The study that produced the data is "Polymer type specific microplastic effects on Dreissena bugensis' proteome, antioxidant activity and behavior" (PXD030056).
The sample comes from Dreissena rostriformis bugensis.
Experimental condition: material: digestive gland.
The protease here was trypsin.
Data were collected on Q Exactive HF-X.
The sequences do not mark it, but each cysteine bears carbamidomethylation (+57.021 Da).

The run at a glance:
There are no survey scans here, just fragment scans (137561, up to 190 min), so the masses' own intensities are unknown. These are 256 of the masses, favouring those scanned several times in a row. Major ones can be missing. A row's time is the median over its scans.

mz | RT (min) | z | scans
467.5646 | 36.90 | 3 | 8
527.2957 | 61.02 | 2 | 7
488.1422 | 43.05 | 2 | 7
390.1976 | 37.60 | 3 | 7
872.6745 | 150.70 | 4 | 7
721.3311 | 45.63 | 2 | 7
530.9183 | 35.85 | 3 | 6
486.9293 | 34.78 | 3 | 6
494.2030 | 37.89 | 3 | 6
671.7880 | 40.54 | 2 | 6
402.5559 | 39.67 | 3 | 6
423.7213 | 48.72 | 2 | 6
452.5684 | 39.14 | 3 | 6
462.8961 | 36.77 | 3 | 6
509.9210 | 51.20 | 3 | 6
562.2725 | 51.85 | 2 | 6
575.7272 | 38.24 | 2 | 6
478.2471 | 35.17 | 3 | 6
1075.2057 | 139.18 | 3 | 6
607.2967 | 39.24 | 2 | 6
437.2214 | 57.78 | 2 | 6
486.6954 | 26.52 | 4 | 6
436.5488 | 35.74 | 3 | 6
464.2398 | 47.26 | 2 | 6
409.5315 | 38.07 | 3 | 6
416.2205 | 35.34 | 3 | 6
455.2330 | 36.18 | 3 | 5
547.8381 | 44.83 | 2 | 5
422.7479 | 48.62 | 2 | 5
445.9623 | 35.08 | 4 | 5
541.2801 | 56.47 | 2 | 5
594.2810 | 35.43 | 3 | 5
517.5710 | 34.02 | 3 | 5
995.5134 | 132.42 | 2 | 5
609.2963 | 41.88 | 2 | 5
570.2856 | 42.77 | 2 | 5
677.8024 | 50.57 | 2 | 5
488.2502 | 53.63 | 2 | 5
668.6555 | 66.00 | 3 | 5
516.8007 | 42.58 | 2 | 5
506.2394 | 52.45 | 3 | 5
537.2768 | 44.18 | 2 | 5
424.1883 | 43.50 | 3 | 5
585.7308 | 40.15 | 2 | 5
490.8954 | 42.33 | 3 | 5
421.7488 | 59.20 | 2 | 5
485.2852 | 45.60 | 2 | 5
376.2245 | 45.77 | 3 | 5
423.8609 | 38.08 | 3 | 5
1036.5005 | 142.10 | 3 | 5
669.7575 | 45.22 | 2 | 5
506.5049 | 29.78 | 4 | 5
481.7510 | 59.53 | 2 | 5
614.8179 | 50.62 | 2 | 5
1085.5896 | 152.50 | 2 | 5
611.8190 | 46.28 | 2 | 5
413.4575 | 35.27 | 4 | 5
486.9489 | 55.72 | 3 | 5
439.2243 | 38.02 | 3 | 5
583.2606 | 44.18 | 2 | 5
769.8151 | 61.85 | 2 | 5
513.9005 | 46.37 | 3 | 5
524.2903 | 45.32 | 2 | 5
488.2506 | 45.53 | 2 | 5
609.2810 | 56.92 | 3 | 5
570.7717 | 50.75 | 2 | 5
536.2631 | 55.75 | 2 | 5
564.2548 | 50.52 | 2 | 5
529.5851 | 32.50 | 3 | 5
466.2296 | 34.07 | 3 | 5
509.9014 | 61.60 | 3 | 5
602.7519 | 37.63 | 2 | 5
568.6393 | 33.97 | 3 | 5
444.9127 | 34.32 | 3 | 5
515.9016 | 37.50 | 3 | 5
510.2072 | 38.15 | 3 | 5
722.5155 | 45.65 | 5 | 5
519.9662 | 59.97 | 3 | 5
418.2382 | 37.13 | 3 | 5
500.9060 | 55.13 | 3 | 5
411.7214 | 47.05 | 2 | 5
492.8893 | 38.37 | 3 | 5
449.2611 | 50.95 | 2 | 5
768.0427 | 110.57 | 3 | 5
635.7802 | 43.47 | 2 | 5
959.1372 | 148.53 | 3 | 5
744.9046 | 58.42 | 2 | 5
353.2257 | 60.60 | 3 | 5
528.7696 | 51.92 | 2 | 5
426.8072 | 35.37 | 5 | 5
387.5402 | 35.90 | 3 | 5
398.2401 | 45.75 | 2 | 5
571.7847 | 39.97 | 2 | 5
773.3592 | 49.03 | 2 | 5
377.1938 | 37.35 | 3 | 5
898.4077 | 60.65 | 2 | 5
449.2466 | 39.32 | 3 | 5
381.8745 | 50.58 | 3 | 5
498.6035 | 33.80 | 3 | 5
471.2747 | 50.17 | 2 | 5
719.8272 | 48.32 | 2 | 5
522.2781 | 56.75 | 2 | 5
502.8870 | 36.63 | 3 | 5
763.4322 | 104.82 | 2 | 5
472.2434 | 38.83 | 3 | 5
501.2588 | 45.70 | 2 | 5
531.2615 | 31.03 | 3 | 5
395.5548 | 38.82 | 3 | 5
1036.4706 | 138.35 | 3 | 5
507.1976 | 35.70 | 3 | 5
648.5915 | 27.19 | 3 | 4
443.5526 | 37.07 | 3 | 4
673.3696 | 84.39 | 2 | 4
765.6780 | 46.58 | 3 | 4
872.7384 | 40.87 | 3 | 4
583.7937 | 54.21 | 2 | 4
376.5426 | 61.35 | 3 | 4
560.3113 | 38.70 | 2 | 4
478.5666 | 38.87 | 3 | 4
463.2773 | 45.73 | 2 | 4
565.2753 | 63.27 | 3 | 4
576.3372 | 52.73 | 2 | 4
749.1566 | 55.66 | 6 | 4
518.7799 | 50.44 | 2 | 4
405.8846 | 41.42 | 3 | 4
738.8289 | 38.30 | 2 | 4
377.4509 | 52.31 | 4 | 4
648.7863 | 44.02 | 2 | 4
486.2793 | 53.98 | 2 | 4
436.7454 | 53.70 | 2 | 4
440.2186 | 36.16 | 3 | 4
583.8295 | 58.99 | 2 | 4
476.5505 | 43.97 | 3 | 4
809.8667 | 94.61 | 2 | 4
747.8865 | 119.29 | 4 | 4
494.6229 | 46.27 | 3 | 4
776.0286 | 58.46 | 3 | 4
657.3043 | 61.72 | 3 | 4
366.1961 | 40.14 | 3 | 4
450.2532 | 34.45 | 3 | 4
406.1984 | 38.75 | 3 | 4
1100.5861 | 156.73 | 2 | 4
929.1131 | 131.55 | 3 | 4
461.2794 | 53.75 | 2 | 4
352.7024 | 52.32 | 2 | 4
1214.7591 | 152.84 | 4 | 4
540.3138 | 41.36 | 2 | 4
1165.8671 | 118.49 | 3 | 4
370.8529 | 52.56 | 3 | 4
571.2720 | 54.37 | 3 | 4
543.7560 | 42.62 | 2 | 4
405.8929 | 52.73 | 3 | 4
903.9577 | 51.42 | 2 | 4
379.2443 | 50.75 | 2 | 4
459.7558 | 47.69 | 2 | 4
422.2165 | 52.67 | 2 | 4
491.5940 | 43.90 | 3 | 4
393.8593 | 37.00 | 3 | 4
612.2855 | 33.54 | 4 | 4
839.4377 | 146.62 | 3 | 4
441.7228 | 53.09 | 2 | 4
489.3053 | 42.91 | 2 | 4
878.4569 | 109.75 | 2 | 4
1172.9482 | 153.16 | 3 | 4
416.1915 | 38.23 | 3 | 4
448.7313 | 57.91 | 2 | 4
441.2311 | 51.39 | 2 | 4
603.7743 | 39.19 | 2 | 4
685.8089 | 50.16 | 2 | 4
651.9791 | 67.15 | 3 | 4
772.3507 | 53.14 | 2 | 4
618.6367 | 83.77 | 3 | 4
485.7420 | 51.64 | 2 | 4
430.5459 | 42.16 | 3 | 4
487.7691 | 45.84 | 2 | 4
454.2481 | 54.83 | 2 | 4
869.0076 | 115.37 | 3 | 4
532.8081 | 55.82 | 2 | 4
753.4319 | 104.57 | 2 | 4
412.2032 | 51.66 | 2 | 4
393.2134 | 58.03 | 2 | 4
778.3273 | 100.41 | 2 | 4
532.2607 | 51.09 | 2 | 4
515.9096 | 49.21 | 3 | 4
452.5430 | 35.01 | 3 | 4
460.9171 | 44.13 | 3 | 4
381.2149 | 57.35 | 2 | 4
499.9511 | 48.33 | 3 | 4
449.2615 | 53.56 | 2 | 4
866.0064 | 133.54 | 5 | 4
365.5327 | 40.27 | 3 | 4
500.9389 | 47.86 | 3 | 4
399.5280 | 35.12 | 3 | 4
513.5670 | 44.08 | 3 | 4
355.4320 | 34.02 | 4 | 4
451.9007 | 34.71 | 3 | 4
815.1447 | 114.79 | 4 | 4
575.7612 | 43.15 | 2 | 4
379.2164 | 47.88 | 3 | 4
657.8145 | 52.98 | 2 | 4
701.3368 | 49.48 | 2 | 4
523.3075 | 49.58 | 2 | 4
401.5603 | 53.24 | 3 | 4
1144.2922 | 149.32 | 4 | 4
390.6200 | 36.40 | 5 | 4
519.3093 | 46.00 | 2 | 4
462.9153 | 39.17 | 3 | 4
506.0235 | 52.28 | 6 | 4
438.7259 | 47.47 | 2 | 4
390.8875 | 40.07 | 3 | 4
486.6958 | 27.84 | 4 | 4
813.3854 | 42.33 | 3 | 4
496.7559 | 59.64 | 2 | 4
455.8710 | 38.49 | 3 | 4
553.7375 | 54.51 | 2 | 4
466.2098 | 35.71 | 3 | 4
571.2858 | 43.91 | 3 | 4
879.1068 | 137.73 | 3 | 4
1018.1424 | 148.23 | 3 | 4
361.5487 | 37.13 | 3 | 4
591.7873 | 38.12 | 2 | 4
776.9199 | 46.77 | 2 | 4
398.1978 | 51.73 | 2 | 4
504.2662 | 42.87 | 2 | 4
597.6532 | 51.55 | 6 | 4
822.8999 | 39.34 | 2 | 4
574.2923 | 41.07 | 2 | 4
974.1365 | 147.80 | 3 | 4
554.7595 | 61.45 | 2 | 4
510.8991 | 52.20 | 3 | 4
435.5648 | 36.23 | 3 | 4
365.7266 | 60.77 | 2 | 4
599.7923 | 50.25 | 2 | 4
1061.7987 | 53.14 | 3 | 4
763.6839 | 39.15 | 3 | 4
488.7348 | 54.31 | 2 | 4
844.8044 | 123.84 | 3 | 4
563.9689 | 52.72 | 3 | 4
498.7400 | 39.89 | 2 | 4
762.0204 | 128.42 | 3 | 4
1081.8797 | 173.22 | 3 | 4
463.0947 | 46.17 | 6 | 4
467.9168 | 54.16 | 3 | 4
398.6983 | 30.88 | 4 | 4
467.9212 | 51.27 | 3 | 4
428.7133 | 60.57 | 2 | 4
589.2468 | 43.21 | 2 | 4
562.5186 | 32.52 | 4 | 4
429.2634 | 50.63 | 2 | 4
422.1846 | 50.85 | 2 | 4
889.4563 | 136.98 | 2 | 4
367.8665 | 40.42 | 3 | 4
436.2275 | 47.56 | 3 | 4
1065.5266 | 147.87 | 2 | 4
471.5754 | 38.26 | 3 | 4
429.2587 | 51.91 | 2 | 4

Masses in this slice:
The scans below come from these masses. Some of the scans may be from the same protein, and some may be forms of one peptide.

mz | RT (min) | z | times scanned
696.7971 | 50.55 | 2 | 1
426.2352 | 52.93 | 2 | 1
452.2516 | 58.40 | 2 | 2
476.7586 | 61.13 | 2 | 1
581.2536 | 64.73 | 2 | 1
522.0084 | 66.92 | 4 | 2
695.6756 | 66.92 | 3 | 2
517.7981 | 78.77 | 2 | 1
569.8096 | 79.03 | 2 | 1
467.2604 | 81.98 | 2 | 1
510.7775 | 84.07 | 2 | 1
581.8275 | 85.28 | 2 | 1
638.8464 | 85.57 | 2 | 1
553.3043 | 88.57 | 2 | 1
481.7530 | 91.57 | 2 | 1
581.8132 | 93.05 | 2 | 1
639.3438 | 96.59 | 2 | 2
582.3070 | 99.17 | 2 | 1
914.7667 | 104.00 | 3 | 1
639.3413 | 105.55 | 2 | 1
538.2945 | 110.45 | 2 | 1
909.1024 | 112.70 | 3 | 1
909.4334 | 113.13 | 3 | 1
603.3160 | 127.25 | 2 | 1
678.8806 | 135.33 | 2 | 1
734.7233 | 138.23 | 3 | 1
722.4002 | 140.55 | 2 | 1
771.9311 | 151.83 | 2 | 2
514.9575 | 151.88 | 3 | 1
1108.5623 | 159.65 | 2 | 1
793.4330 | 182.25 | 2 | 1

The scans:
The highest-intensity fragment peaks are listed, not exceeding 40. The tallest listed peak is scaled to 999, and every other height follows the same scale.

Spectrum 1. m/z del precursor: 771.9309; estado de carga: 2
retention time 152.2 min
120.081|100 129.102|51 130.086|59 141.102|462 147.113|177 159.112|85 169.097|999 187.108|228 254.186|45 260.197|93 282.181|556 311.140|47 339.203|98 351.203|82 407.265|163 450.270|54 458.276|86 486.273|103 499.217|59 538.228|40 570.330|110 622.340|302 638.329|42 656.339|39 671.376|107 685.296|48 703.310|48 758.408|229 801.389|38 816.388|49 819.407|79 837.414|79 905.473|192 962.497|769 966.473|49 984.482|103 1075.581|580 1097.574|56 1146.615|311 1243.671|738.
Proposed peptide: VSIPALGFSTYFIK (99%)
Explained peaks:
y1 147.113
y2 260.197
y3 407.265
y4 570.330
y5 671.376
y6 758.408
y7 905.473
y8 962.497
y9 1075.581
y10 1146.615
y11 1243.671
y11++ 622.340
b2 187.108
y1-H2O 129.102
y1-NH3 130.086
b2-H2O 169.097
b3-H2O 282.181
b5-H2O 450.270
a2 159.112
int. YF 311.140
int. PALG 339.203
int. PALGF 486.273
int. FSTY 499.217
imm. F 120.081

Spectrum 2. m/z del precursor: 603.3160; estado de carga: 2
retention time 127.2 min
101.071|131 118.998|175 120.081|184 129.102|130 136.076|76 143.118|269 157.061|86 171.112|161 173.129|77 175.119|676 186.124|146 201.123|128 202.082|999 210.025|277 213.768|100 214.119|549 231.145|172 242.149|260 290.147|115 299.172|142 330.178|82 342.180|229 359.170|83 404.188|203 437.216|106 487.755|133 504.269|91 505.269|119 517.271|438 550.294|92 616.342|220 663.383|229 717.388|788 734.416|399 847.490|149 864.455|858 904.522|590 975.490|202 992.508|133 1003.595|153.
Proposed peptide: (carb)-GLQFTVLNDR (85%)
Explained peaks:
y1 175.119
y2 290.147
y3 404.188
y4 517.271
y5 616.342
y6 717.388
y7 864.455
y8 992.508
b2 214.119
b3 342.180
y8-NH3 975.490
y8-H2O++ 487.755
a2 186.124
int. TV-CO 173.129
int. TV 201.123
int. LQ 242.149
imm. Q 101.071
imm. F 120.081

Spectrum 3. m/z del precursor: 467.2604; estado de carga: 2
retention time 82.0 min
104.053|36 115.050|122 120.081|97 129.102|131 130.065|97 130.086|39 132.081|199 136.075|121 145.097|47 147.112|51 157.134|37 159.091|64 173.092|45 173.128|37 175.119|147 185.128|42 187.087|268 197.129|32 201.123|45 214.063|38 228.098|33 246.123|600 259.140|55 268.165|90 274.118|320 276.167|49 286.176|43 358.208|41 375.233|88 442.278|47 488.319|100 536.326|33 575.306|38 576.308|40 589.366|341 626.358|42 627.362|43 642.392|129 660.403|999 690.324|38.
Proposed peptide: SWATLVTR (99%)
Explained peaks:
y1 175.119
y2 276.167
y3 375.233
y4 488.319
y5 589.366
y6 660.403
b2 274.118
y2-NH3 259.140
y3-NH3 358.208
y6-H2O 642.392
a2 246.123
int. AT-CO 145.097
int. AT 173.092
int. VT-CO 173.128
int. VT 201.123
int. ATL-H2O 268.165
int. ATL 286.176
imm. W 159.091

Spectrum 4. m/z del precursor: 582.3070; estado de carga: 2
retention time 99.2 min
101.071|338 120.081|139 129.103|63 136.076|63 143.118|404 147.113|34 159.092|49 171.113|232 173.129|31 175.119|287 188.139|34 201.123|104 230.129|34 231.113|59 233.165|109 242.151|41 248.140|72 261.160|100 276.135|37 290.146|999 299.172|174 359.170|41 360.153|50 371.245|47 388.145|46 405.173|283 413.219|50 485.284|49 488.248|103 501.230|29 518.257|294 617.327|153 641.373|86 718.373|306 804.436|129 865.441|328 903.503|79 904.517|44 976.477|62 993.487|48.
Proposed peptide: GLQFTVLN(deam)DR (99%)
Explained peaks:
y1 175.119
y2 290.146
y3 405.173
y4 518.257
y5 617.327
y6 718.373
y7 865.441
b2 171.113
b3 299.172
y3-NH3 388.145
y4-NH3 501.230
y8-NH3 976.477
y8-H2O++ 488.248
a2 143.118
int. TV-CO 173.129
int. TV 201.123
int. LQ 242.151
int. QF-CO 248.140
int. QF 276.135
imm. Q 101.071
imm. F 120.081

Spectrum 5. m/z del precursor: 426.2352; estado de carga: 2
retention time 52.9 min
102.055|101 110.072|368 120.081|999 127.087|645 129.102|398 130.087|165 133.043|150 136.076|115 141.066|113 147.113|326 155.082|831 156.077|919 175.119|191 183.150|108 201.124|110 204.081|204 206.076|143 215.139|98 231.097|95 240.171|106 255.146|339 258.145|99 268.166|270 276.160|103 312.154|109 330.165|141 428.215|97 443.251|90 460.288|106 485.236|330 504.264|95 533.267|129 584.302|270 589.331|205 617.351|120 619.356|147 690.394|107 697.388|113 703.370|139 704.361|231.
Proposed peptide: GPLVTEVH (98%)
Explained peaks:
y1 156.077
y2 255.146
y4 485.236
y5 584.302
y6 697.388
b2 155.082
b3 268.166
a2 127.087
a3 240.171
int. VT 201.124
int. TE 231.097
int. VTE-H2O 312.154
int. VTE 330.165
int. LVTE 443.251
imm. E 102.055
imm. H 110.072

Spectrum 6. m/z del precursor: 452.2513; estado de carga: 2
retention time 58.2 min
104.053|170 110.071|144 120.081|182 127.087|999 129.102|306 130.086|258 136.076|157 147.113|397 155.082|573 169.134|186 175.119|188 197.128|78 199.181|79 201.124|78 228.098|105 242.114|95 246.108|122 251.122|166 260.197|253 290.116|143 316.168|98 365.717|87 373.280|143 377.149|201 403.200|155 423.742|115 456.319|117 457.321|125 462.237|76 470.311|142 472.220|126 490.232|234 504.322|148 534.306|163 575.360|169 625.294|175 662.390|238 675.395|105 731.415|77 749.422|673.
Proposed peptide: GPSSAMLIK (99%)
Explained peaks:
y1 147.113
y2 260.197
y3 373.280
y4 504.322
y5 575.360
y6 662.390
y7 749.422
y8++ 423.742
b2 155.082
b3 242.114
y1-H2O 129.102
y1-NH3 130.086
y7-H2O 731.415
a2 127.087
int. SSA-H2O 228.098
int. SSA 246.108
int. SAM 290.116
int. AML 316.168
int. SSAM 377.149
int. SAML 403.200
imm. M 104.053

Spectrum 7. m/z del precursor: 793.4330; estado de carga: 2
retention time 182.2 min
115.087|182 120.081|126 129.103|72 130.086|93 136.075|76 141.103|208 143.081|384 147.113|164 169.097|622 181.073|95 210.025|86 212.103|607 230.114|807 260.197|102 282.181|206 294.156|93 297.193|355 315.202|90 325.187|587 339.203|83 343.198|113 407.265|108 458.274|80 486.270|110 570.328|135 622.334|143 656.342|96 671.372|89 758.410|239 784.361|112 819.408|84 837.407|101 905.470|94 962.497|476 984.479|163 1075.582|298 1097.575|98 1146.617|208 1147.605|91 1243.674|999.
Compared with scan 1, the neutral mass is about 43.00 Da heavier. The peaks in common include that scan's y5, y6, y7, y8, y9, y10, y11 and y11++. Moved by the same mass: scan 1's b2 to 230.114.
Proposed peptide: (carb)-VSIPALGFSTYFIK (85%)
Explained peaks:
y1 147.113
y2 260.197
y3 407.265
y4 570.328
y5 671.372
y6 758.410
y7 905.470
y8 962.497
y9 1075.582
y10 1146.617
y11 1243.674
y11++ 622.334
b1 143.081
b2 230.114
b3 343.198
y1-H2O 129.103
y1-NH3 130.086
b2-H2O 212.103
b3-H2O 325.187
a1 115.087
a3 315.202
int. PA-CO 141.103
int. PA 169.097
int. IPA 282.181
int. PALG 339.203
int. PALGF 486.270
imm. F 120.081
imm. Y 136.075

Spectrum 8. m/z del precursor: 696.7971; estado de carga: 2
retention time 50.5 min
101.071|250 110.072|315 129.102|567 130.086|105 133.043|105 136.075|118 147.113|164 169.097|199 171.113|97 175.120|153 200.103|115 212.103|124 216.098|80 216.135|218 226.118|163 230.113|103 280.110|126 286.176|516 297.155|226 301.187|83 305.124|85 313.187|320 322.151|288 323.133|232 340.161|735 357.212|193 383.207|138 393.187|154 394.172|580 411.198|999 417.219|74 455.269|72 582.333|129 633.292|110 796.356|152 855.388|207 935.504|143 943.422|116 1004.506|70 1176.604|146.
Proposed peptide: TNSM(ox)FYTDANGR (90%)
Explained peaks:
y1 175.120
y4 417.219
y6 633.292
y7 796.356
y8 943.422
b2 216.098
imm. Y 136.075

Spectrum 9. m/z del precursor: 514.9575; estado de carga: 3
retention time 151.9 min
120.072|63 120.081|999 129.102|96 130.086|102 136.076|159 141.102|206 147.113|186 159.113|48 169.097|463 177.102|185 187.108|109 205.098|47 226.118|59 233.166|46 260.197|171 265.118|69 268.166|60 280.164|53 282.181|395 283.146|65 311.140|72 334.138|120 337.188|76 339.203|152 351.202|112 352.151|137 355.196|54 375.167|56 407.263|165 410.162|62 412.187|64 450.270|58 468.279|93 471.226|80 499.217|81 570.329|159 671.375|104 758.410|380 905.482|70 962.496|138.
The same neutral mass as scan 1, in a different charge state and at about the same time. The peaks in common include that scan's y1, y2, y3, y4, y5, y6, y7 and y8.
Proposed peptide: VSIPALGFSTYFIK (99%)
Explained peaks:
y1 147.113
y2 260.197
y3 407.263
y4 570.329
y5 671.375
y6 758.410
y7 905.482
y8 962.496
b2 187.108
b5 468.279
y1-H2O 129.102
y1-NH3 130.086
b2-H2O 169.097
b3-H2O 282.181
b5-H2O 450.270
a2 159.113
int. GF-CO 177.102
int. GF 205.098
int. TY 265.118
int. YF-CO 283.146
int. YF 311.140
int. STY-H2O 334.138
int. PALG 339.203
int. STY 352.151
int. TYF 412.187
int. FSTY 499.217
imm. F 120.081
imm. Y 136.076

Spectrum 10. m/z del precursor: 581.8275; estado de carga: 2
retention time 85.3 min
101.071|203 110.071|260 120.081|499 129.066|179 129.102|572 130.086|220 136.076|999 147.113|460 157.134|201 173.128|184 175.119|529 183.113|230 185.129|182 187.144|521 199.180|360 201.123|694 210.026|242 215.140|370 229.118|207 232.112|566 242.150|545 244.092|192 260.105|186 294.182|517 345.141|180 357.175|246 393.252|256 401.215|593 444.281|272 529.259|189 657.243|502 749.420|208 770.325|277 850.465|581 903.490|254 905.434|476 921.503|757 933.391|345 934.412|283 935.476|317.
Proposed peptide: GAIATNELVFK (99%)
Explained peaks:
y1 147.113
y2 294.182
y3 393.252
y6 749.420
y7 850.465
y8 921.503
b2 129.066
b3 242.150
y1-H2O 129.102
y1-NH3 130.086
y8-H2O 903.490
a2 101.071
int. TNE 345.141
int. NEL 357.175
imm. F 120.081

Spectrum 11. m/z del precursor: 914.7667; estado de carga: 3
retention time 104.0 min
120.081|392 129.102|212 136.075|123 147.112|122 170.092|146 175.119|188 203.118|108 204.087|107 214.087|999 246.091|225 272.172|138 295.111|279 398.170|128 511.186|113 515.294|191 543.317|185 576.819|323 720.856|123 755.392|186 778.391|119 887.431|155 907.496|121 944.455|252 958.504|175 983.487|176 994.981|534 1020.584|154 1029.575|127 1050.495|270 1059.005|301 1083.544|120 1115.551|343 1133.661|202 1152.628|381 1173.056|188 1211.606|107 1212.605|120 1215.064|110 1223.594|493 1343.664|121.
Proposed peptide: FM(ox)TDLKTNSMFYTDANGREIITR as its M+2 isotope (90%)
Explained peaks:
y1 175.119
y9 1029.575
y9++ 515.294
y13++ 778.391
y15++ 887.431
y16++ 944.455
y17++ 994.981
y18++ 1059.005
y19++ 1115.551
y21++ 1223.594
b2 295.111
b4 511.186
y18-NH3++ 1050.495
imm. F 120.081
imm. Y 136.075

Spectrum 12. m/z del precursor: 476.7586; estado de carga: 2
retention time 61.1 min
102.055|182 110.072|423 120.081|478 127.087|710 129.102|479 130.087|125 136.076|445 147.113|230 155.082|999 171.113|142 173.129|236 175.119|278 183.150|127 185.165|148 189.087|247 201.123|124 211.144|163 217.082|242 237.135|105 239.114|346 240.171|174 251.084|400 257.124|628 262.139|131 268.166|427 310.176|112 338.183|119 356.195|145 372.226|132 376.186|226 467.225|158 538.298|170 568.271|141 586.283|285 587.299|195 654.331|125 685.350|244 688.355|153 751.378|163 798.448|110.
Relative to scan 5, the neutral mass is about 101.05 Da heavier. Recurring here: scan 5's b2 and b3. Moved by the same mass: scan 5's y1 to 257.124 (y2 here), y2 to 356.195 (y3 here), y4 to 586.283 (y5 here), y5 to 685.350 (y6 here).
Proposed peptide: GPLVTEVHT (99%)
Explained peaks:
y2 257.124
y3 356.195
y5 586.283
y6 685.350
b2 155.082
b3 268.166
y1-H2O 102.055
y2-H2O 239.114
y3-H2O 338.183
y4-H2O 467.225
y5-H2O 568.271
a2 127.087
a3 240.171
int. VT-CO 173.129
int. PL-CO 183.150
int. VT 201.123
int. PL 211.144
int. VH 237.135
imm. H 110.072

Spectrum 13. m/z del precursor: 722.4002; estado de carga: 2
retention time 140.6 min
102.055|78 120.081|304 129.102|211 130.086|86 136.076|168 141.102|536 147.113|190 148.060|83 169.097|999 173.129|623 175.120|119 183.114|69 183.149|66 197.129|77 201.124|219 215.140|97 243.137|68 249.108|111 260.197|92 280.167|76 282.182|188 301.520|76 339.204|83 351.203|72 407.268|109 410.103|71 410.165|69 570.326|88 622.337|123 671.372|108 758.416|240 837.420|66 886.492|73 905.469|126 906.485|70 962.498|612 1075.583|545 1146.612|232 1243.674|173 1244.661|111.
Relative to scan 1, this peptide measures about 99.06 Da lighter. Shared peaks include scan 1's y5, y6, y7, y8, y9, y10, y11 and y11++.
Proposed peptide: SIPALGFSTYFIK (99%)
Explained peaks:
y1 147.113
y2 260.197
y3 407.268
y4 570.326
y5 671.372
y6 758.416
y7 905.469
y8 962.498
y9 1075.583
y10 1146.612
y11 1243.674
y11++ 622.337
b2 201.124
y1-H2O 129.102
y1-NH3 130.086
b2-H2O 183.114
b3-H2O 280.167
b4-H2O 351.203
a2 173.129
int. PA-CO 141.102
int. PA 169.097
int. IPA 282.182
int. PALG 339.204
imm. F 120.081
imm. Y 136.076

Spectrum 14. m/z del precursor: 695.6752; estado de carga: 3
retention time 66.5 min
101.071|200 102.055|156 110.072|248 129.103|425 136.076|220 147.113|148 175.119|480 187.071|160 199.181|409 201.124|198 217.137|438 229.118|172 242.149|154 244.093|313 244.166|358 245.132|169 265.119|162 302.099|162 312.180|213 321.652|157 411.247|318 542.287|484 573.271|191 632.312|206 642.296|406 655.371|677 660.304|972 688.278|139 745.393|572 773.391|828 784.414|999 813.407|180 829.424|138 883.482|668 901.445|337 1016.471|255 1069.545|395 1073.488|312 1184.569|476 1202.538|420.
Proposed peptide: RSQGGSSIQDGEVELMVHR (99%)
Explained peaks:
y1 175.119
y2 312.180
y3 411.247
y4 542.287
y5 655.371
y6 784.414
y7 883.482
y9 1069.545
y10 1184.569
b6 573.271
b7 660.304
b8 773.391
b9 901.445
b10 1016.471
b11 1073.488
b12 1202.538
b7-H2O 642.296
b7-H2O++ 321.652
a7 632.312
a8 745.393
int. GE 187.071
int. SI 201.124
int. LM-CO 217.137
int. EV 229.118
int. IQ 242.149
int. QD 244.093
int. LM 245.132
int. DGE 302.099
imm. Q 101.071
imm. E 102.055
imm. H 110.072

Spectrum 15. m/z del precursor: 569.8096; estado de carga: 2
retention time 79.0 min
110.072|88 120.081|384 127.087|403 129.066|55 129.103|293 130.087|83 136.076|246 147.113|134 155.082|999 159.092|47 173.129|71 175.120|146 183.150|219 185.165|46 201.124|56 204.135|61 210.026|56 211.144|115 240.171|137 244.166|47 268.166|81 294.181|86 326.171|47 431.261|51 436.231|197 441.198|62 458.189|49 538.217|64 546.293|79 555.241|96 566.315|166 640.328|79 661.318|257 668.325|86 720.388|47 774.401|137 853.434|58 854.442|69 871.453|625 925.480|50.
Proposed peptide: GPIPIDDNLGK (99%)
Explained peaks:
y1 147.113
y2 204.135
y4 431.261
y5 546.293
y6 661.318
y7 774.401
y8 871.453
y8++ 436.231
b2 155.082
b3 268.166
y1-H2O 129.103
y1-NH3 130.087
a2 127.087
a3 240.171
int. PI-CO 183.150
int. PI 211.144
int. PID 326.171
int. PIDD 441.198
int. IDDN 458.189
int. PIDDN 555.241
int. PIDDNL 668.325

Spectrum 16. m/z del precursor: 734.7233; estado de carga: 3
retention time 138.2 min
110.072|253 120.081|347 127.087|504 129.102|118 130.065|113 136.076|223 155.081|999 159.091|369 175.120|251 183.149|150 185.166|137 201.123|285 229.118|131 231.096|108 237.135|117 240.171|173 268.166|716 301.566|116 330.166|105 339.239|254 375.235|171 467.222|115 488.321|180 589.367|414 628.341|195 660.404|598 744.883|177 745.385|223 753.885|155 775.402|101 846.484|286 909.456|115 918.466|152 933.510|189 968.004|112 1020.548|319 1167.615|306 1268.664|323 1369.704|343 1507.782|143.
Proposed peptide: not identified

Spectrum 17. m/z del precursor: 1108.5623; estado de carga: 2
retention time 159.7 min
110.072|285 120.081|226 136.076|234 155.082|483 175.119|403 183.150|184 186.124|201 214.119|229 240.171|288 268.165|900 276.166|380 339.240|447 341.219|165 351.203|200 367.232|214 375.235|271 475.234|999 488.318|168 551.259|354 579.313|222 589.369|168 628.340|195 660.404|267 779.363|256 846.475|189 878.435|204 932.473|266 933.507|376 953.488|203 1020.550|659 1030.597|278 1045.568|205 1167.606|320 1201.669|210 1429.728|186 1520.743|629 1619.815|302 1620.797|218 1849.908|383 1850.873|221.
Compared with scan 12, this peptide measures about 1263.61 Da heavier. Shared peaks include scan 12's b2 and b3. Moved by the same mass: scan 12's y2 to 1520.743 (y13 here), y3 to 1619.815 (y14 here), y5 to 1849.908 (y16 here).
Proposed peptide: GPLVTEVHT(fo)SFSSWATLVTR (50%); GPLVTEVHTS(fo)FSSWATLVTR (40%)
Explained peaks (first sequence):
y1 175.119
y2 276.166
y3 375.235
y4 488.318
y5 589.369
y6 660.404
y7 846.475
y8 933.507
y9 1020.550
y10 1167.606
y13 1520.743
y14 1619.815
y16 1849.908
b2 155.082
b3 268.165
b4 367.232
b6-H2O 579.313
a3 240.171
a4 339.240
imm. H 110.072
imm. F 120.081

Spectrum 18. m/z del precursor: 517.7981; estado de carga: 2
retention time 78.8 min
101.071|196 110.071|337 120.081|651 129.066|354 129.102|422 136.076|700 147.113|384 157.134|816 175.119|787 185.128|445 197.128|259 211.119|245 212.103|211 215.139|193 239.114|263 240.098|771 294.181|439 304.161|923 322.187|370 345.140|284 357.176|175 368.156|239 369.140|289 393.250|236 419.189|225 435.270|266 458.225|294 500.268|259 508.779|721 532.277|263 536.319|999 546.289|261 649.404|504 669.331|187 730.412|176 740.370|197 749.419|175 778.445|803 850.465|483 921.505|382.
Relative to scan 10, this peptide measures about 128.06 Da lighter. Shared peaks include scan 10's y1, y2, y3, y6, y7 and y8.
Proposed peptide: IATNELVFK (99%)
Explained peaks:
y1 147.113
y2 294.181
y3 393.250
y6 749.419
y7 850.465
y8 921.505
b2 185.128
y1-H2O 129.102
a2 157.134
int. TNE 345.140
int. NEL 357.176
int. TNEL 458.225
imm. F 120.081

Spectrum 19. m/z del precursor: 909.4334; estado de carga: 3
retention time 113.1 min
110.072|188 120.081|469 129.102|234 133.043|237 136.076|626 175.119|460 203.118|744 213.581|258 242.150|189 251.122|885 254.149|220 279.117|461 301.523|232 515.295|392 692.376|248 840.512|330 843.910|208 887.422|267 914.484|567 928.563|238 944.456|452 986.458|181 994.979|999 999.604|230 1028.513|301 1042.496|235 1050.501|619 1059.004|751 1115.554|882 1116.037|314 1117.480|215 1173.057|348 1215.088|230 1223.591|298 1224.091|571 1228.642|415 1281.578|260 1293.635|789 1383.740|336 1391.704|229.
Proposed peptide: FMTDLKTNSMFYTDANGREIITR as its M+2 isotope (90%)
Explained peaks:
y1 175.119
y9++ 515.295
y14++ 843.910
y15++ 887.422
y16++ 944.456
y17++ 994.979
y19++ 1115.554
y21++ 1223.591
b2 279.117
y11-NH3 1228.642
y12-NH3 1391.704
y17-NH3++ 986.458
y18-NH3++ 1050.501
y21-NH3++ 1215.088
a2 251.122
imm. F 120.081
imm. Y 136.076
y21++ 13C 1224.091

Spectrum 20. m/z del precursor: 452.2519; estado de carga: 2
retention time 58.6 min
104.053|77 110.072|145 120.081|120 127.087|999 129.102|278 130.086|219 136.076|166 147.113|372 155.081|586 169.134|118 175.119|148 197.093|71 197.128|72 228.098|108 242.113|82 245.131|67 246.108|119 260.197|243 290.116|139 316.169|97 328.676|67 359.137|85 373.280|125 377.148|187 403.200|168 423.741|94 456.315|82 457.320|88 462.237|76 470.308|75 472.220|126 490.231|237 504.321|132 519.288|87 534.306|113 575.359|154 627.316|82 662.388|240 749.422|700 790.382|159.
The same precursor as scan 6 and at about the same time. Recurring here: that scan's y1, y2, y3, y4, y5, y6, y7 and y8++.
Proposed peptide: GPSSAMLIK (99%)
Explained peaks:
y1 147.113
y2 260.197
y3 373.280
y4 504.321
y5 575.359
y6 662.388
y7 749.422
y8++ 423.741
b2 155.081
b3 242.113
y1-H2O 129.102
y1-NH3 130.086
a2 127.087
int. SSA-H2O 228.098
int. ML 245.131
int. SSA 246.108
int. SAM 290.116
int. AML 316.169
int. SSAM 377.148
int. SAML 403.200
imm. M 104.053

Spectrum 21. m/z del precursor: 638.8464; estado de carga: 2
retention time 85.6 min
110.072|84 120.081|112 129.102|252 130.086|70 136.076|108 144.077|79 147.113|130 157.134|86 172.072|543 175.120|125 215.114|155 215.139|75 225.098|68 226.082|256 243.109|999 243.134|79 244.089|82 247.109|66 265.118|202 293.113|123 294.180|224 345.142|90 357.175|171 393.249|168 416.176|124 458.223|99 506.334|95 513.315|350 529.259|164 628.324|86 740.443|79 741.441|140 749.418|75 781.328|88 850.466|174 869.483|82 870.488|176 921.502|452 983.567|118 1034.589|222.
Relative to scan 10, this peptide measures about 114.04 Da heavier. Recurring here: scan 10's y1, y2, y3, y6, y7 and y8. Shifted by that mass: that scan's b2 to 243.109 (b3 here).
Proposed peptide: NGAIATNELVFK (99%)
Explained peaks:
y1 147.113
y2 294.180
y3 393.249
y4 506.334
y6 749.418
y7 850.466
y8 921.502
y9 1034.589
b2 172.072
b3 243.109
y1-H2O 129.102
y1-NH3 130.086
b3-H2O 225.098
b3-NH3 226.082
a2 144.077
a3 215.114
int. EL-CO 215.139
int. EL 243.134
int. TNE 345.142
int. NEL 357.175
int. ATNE 416.176
int. TNEL 458.223
imm. F 120.081

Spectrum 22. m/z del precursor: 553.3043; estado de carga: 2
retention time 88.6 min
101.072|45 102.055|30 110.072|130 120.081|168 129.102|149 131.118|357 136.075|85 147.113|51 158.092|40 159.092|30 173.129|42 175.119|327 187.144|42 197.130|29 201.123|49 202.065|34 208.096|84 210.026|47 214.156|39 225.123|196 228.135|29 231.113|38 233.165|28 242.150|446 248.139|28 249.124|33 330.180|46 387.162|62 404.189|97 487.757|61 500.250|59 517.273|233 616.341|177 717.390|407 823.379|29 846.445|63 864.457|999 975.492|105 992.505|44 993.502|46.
Compared with scan 2, this peptide measures about 100.02 Da lighter. Recurring here: that scan's y1, y3, y4, y5, y6 and y7. Moved by the same mass: scan 2's b3 to 242.150 (b2 here).
Proposed peptide: LQFTVLNDR (99%)
Explained peaks:
y1 175.119
y3 404.189
y4 517.273
y5 616.341
y6 717.390
y7 864.457
b2 242.150
y1-NH3 158.092
y3-NH3 387.162
y4-NH3 500.250
y7-H2O 846.445
y8-NH3 975.492
y8-H2O++ 487.757
b2-NH3 225.123
a2 214.156
int. TV-CO 173.129
int. TV 201.123
int. LN 228.135
int. FT-H2O 231.113
int. FT 249.124
imm. Q 101.072
imm. F 120.081

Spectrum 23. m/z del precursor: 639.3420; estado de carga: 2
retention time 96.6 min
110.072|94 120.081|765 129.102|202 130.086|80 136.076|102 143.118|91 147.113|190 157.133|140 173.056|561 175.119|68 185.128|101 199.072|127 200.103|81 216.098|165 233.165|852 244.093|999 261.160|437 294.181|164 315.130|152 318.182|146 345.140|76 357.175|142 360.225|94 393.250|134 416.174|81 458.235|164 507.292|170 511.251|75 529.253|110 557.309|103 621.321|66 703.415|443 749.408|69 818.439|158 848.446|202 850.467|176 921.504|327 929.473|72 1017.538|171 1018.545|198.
Relative to scan 21, this peptide measures about 0.99 Da heavier. Shared peaks include scan 21's y1, y2, y3, y7 and y8. Moved by the same mass: scan 21's b3 to 244.093.
Proposed peptide: N(deam)GAIATNELVFK (98%)
Explained peaks:
y1 147.113
y2 294.181
y3 393.250
y7 850.467
y8 921.504
b2 173.056
b3 244.093
b4 357.175
y1-H2O 129.102
y1-NH3 130.086
b6-H2O 511.251
a3 216.098
int. AI-CO 157.133
int. AI 185.128
int. TNE 345.140
imm. F 120.081

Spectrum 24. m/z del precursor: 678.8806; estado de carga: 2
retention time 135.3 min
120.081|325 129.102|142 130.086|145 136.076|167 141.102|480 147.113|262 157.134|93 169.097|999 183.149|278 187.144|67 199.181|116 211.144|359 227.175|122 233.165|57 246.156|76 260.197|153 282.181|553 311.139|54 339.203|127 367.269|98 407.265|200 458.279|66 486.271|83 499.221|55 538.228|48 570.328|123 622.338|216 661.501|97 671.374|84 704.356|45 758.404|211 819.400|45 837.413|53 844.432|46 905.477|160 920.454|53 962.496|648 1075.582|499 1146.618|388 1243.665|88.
Compared with scan 13, the neutral mass is about 87.04 Da lighter. Recurring here: scan 13's y5, y6, y7, y8, y9, y10, y11 and y11++.
Proposed peptide: IPALGFSTYFIK (99%)
Explained peaks:
y1 147.113
y2 260.197
y3 407.265
y4 570.328
y5 671.374
y6 758.404
y7 905.477
y8 962.496
y9 1075.582
y10 1146.618
y11 1243.665
y11++ 622.338
b2 211.144
b3 282.181
y1-H2O 129.102
y1-NH3 130.086
a2 183.149
int. PA-CO 141.102
int. PA 169.097
int. YF 311.139
int. PALG 339.203
int. PALGF 486.271
int. FSTY 499.221
imm. F 120.081
imm. Y 136.076

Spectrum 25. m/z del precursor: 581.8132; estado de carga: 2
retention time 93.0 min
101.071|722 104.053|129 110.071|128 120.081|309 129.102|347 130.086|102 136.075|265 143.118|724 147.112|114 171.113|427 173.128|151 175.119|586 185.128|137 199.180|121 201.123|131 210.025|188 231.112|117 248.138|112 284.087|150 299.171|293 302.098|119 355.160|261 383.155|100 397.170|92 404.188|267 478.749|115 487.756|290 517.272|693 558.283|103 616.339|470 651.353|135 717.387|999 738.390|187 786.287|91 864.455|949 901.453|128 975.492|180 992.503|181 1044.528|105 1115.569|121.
Compared with scan 4, this peptide measures about 0.99 Da lighter. Shared peaks include scan 4's b2, b3 and y1. Moved by the same mass: that scan's y3 to 404.188, y4 to 517.272, y5 to 616.339, y6 to 717.387, y7 to 864.455.
Proposed peptide: GLQFTVLNDR (99%)
Explained peaks:
y1 175.119
y3 404.188
y4 517.272
y5 616.339
y6 717.387
y7 864.455
b2 171.113
b3 299.171
y8-NH3 975.492
y8-H2O++ 487.756
a2 143.118
int. TV-CO 173.128
int. TV 201.123
imm. Q 101.071
imm. F 120.081

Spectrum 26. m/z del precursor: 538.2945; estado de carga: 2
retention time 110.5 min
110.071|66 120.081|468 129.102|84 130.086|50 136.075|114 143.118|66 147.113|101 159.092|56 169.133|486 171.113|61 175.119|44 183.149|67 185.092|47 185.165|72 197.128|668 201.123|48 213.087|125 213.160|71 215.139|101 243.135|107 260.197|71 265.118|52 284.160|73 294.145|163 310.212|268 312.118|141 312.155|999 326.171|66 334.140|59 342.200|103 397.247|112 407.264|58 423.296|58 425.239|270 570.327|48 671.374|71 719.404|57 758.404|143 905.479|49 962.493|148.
Relative to scan 24, this peptide measures about 281.17 Da lighter. Recurring here: that scan's y1, y2, y3, y4, y5, y6, y7 and y8.
Proposed peptide: LGFSTYFIK (99%)
Explained peaks:
y1 147.113
y2 260.197
y3 407.264
y4 570.327
y5 671.374
y6 758.404
y7 905.479
y8 962.493
b2 171.113
y1-H2O 129.102
y1-NH3 130.086
a2 143.118
imm. F 120.081
imm. Y 136.075

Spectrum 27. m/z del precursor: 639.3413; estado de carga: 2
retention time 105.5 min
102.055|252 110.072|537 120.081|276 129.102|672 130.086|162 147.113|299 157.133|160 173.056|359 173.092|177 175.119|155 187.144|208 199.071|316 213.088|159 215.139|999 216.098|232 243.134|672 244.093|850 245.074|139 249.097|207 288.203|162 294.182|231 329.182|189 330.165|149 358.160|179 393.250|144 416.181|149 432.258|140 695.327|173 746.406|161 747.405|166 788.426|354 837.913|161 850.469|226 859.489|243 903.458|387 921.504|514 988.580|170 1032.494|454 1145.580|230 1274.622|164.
The same precursor as scan 23, but 9 min later. The peaks in common include that scan's b2, b3, y1, y2, y3, y7 and y8.
Proposed peptide: N(deam)GAIATNELVFK (98%)
Explained peaks:
y1 147.113
y2 294.182
y3 393.250
y7 850.469
y8 921.504
b2 173.056
b3 244.093
y1-H2O 129.102
y1-NH3 130.086
a3 216.098
int. ATNE 416.181
imm. E 102.055
imm. F 120.081

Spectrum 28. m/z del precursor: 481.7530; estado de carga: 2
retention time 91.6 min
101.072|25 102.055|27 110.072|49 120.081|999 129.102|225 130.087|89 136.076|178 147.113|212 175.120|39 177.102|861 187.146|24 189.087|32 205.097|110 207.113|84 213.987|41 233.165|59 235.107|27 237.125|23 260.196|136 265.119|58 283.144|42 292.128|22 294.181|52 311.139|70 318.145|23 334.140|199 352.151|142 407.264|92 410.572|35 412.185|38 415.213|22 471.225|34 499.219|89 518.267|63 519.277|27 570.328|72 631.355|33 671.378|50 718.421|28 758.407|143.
Against scan 26, this peptide measures about 113.08 Da lighter. Recurring here: that scan's y1, y2, y3, y4, y5 and y6.
Proposed peptide: GFSTYFIK (99%)
Explained peaks:
y1 147.113
y2 260.196
y3 407.264
y4 570.328
y5 671.378
y6 758.407
b2 205.097
b3 292.128
y1-H2O 129.102
y1-NH3 130.087
a2 177.102
int. ST 189.087
int. FS-CO 207.113
int. FS 235.107
int. TY-CO 237.125
int. TY 265.119
int. YF-CO 283.144
int. YF 311.139
int. STY-H2O 334.140
int. STY 352.151
int. TYF 412.185
int. FSTY 499.219
imm. F 120.081
imm. Y 136.076

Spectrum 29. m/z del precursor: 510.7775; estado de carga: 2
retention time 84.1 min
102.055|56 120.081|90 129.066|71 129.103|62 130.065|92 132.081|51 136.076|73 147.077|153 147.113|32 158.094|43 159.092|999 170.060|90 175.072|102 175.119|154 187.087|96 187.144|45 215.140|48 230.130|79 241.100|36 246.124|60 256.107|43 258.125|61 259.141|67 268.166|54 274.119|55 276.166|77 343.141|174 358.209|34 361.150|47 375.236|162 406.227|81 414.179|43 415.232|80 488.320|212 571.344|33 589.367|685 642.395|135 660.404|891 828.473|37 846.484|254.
Compared with scan 3, the neutral mass is about 87.03 Da heavier. Shared peaks include scan 3's y1, y2, y3, y4, y5 and y6. Moved by the same mass: that scan's b2 to 361.150 (b3 here).
Proposed peptide: SSWATLVTR (99%)
Explained peaks:
y1 175.119
y2 276.166
y3 375.236
y4 488.320
y5 589.367
y6 660.404
y7 846.484
b2 175.072
b3 361.150
y1-NH3 158.094
y2-NH3 259.141
y3-NH3 358.209
y6-H2O 642.395
y7-H2O 828.473
y7-NH3++ 415.232
b3-H2O 343.141
b4-H2O 414.179
a2 147.077
int. TL-CO 187.144
int. TL 215.140
int. WA-CO 230.130
int. SW-CO 246.124
int. SW-H2O 256.107
int. WA 258.125
int. SW 274.119
imm. W 159.092

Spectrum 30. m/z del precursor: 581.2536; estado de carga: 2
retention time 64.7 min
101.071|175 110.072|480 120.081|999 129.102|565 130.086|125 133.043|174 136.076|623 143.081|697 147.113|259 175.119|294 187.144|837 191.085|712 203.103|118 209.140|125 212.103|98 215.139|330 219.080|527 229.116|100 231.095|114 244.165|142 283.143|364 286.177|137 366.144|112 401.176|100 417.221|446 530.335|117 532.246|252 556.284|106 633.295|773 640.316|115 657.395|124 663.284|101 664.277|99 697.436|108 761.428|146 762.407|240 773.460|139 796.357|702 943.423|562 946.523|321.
Compared with scan 8, this peptide measures about 231.09 Da lighter. Recurring here: scan 8's y1, y4, y6, y7 and y8.
Proposed peptide: SMFYTDANGR (99%)
Explained peaks:
y1 175.119
y4 417.221
y5 532.246
y6 633.295
y7 796.357
y8 943.423
b2 219.080
b3 366.144
a2 191.085
imm. F 120.081
imm. Y 136.076

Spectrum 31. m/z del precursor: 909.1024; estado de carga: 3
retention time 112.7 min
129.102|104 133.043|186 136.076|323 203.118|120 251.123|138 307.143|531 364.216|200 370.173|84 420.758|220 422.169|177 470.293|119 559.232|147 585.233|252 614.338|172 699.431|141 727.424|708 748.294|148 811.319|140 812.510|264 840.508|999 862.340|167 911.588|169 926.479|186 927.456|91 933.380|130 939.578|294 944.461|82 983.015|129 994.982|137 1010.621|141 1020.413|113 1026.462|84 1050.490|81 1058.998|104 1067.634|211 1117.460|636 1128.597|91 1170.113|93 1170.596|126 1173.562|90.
Proposed peptide: FMTDLKTNSMFYTDANGREIITR as its M+1 isotope (35%); FMTDLKTNSMFYTDAN(deam)GREIITR (20%)
Explained peaks (first sequence):
y16++ 944.461
y17++ 994.982
a2 251.123
imm. Y 136.076

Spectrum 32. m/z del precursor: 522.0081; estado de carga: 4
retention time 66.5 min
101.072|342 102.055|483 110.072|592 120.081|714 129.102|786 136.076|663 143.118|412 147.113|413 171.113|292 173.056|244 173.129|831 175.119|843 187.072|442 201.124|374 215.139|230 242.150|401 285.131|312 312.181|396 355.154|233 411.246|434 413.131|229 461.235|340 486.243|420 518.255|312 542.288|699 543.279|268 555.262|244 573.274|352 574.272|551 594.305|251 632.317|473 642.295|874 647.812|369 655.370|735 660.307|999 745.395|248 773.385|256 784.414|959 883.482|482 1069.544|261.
The same neutral mass as scan 14, in a different charge state and at about the same time. The peaks in common include that scan's y1, y2, y3, y4, y5, y6, y7 and y9.
Proposed peptide: RSQGGSSIQDGEVELMVHR (99%)
Explained peaks:
y1 175.119
y2 312.181
y3 411.246
y4 542.288
y5 655.370
y6 784.414
y7 883.482
y9 1069.544
b5 486.243
b6 573.274
b7 660.307
b8 773.385
y11-H2O++ 647.812
b6-H2O 555.262
b7-H2O 642.295
a8 745.395
int. DG 173.056
int. SI-CO 173.129
int. GE 187.072
int. SI 201.124
int. IQ 242.150
imm. Q 101.072
imm. E 102.055
imm. H 110.072

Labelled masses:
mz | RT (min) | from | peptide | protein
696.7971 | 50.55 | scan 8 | TNSM(ox)FYTDANGR | alpha-mannosidase (A0A9D4M9P2)
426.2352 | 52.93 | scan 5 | GPLVTEVH | alpha-mannosidase (A0A9D4M9P2)
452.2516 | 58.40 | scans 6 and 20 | GPSSAMLIK | alpha-mannosidase (A0A9D4M9P2)
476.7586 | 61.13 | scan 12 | GPLVTEVHT | alpha-mannosidase (A0A9D4M9P2)
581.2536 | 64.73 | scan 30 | SMFYTDANGR | alpha-mannosidase (A0A9D4M9P2)
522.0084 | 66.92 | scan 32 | RSQGGSSIQDGEVELMVHR | alpha-mannosidase (A0A9D4M9P2)
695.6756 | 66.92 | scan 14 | RSQGGSSIQDGEVELMVHR | alpha-mannosidase (A0A9D4M9P2)
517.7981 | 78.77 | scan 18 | IATNELVFK | alpha-mannosidase (A0A9D4M9P2)
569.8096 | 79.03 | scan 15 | GPIPIDDNLGK | alpha-mannosidase (A0A9D4M9P2)
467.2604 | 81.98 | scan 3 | SWATLVTR | alpha-mannosidase (A0A9D4M9P2)
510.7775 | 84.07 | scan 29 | SSWATLVTR | alpha-mannosidase (A0A9D4M9P2)
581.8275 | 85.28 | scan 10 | GAIATNELVFK | alpha-mannosidase (A0A9D4M9P2)
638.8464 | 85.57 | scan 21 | NGAIATNELVFK | alpha-mannosidase (A0A9D4M9P2)
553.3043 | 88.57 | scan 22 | LQFTVLNDR | alpha-mannosidase (A0A9D4M9P2)
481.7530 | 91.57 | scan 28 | GFSTYFIK | alpha-mannosidase (A0A9D4M9P2)
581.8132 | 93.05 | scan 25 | GLQFTVLNDR | alpha-mannosidase (A0A9D4M9P2)
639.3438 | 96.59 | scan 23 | N(deam)GAIATNELVFK | alpha-mannosidase (A0A9D4M9P2)
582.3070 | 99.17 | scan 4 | GLQFTVLN(deam)DR | alpha-mannosidase (A0A9D4M9P2)
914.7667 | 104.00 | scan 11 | FM(ox)TDLKTNSMFYTDANGREIITR as its M+2 isotope | alpha-mannosidase (A0A9D4M9P2)
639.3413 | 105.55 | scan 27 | N(deam)GAIATNELVFK | alpha-mannosidase (A0A9D4M9P2)
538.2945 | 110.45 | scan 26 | LGFSTYFIK | alpha-mannosidase (A0A9D4M9P2)
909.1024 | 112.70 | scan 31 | FMTDLKTNSMFYTDANGREIITR as its M+1 isotope (only a guess) | alpha-mannosidase (A0A9D4M9P2), if the peptide is right
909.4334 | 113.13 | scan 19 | FMTDLKTNSMFYTDANGREIITR as its M+2 isotope | alpha-mannosidase (A0A9D4M9P2)
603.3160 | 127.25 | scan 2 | (carb)-GLQFTVLNDR | alpha-mannosidase (A0A9D4M9P2)
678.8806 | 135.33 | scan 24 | IPALGFSTYFIK | alpha-mannosidase (A0A9D4M9P2)
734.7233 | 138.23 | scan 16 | unknown | -
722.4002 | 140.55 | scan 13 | SIPALGFSTYFIK | alpha-mannosidase (A0A9D4M9P2)
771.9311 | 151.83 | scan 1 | VSIPALGFSTYFIK | alpha-mannosidase (A0A9D4M9P2)
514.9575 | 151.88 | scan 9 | VSIPALGFSTYFIK | alpha-mannosidase (A0A9D4M9P2)
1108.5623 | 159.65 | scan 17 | GPLVTEVHT(fo)SFSSWATLVTR (site uncertain) | alpha-mannosidase (A0A9D4M9P2)
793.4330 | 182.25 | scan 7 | (carb)-VSIPALGFSTYFIK | alpha-mannosidase (A0A9D4M9P2)

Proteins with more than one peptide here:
- Scans 1, 2, 3, 4, 5, 6, 7, 8, 9, 10, 11, 12, 13, 14, 15, 17, 18, 19, 20, 21, 22, 23, 24, 25, 26, 27, 28, 29, 30 and 32: 21 peptides of alpha-mannosidase (DPMN_035724, A0A9D4M9P2, Dreissena polymorpha). These scans cover residues 859-884, 975-1003, 1018-1028, 1034-1056 and 1091-1118 of its 1342 residues. Scan 31 may belong here too.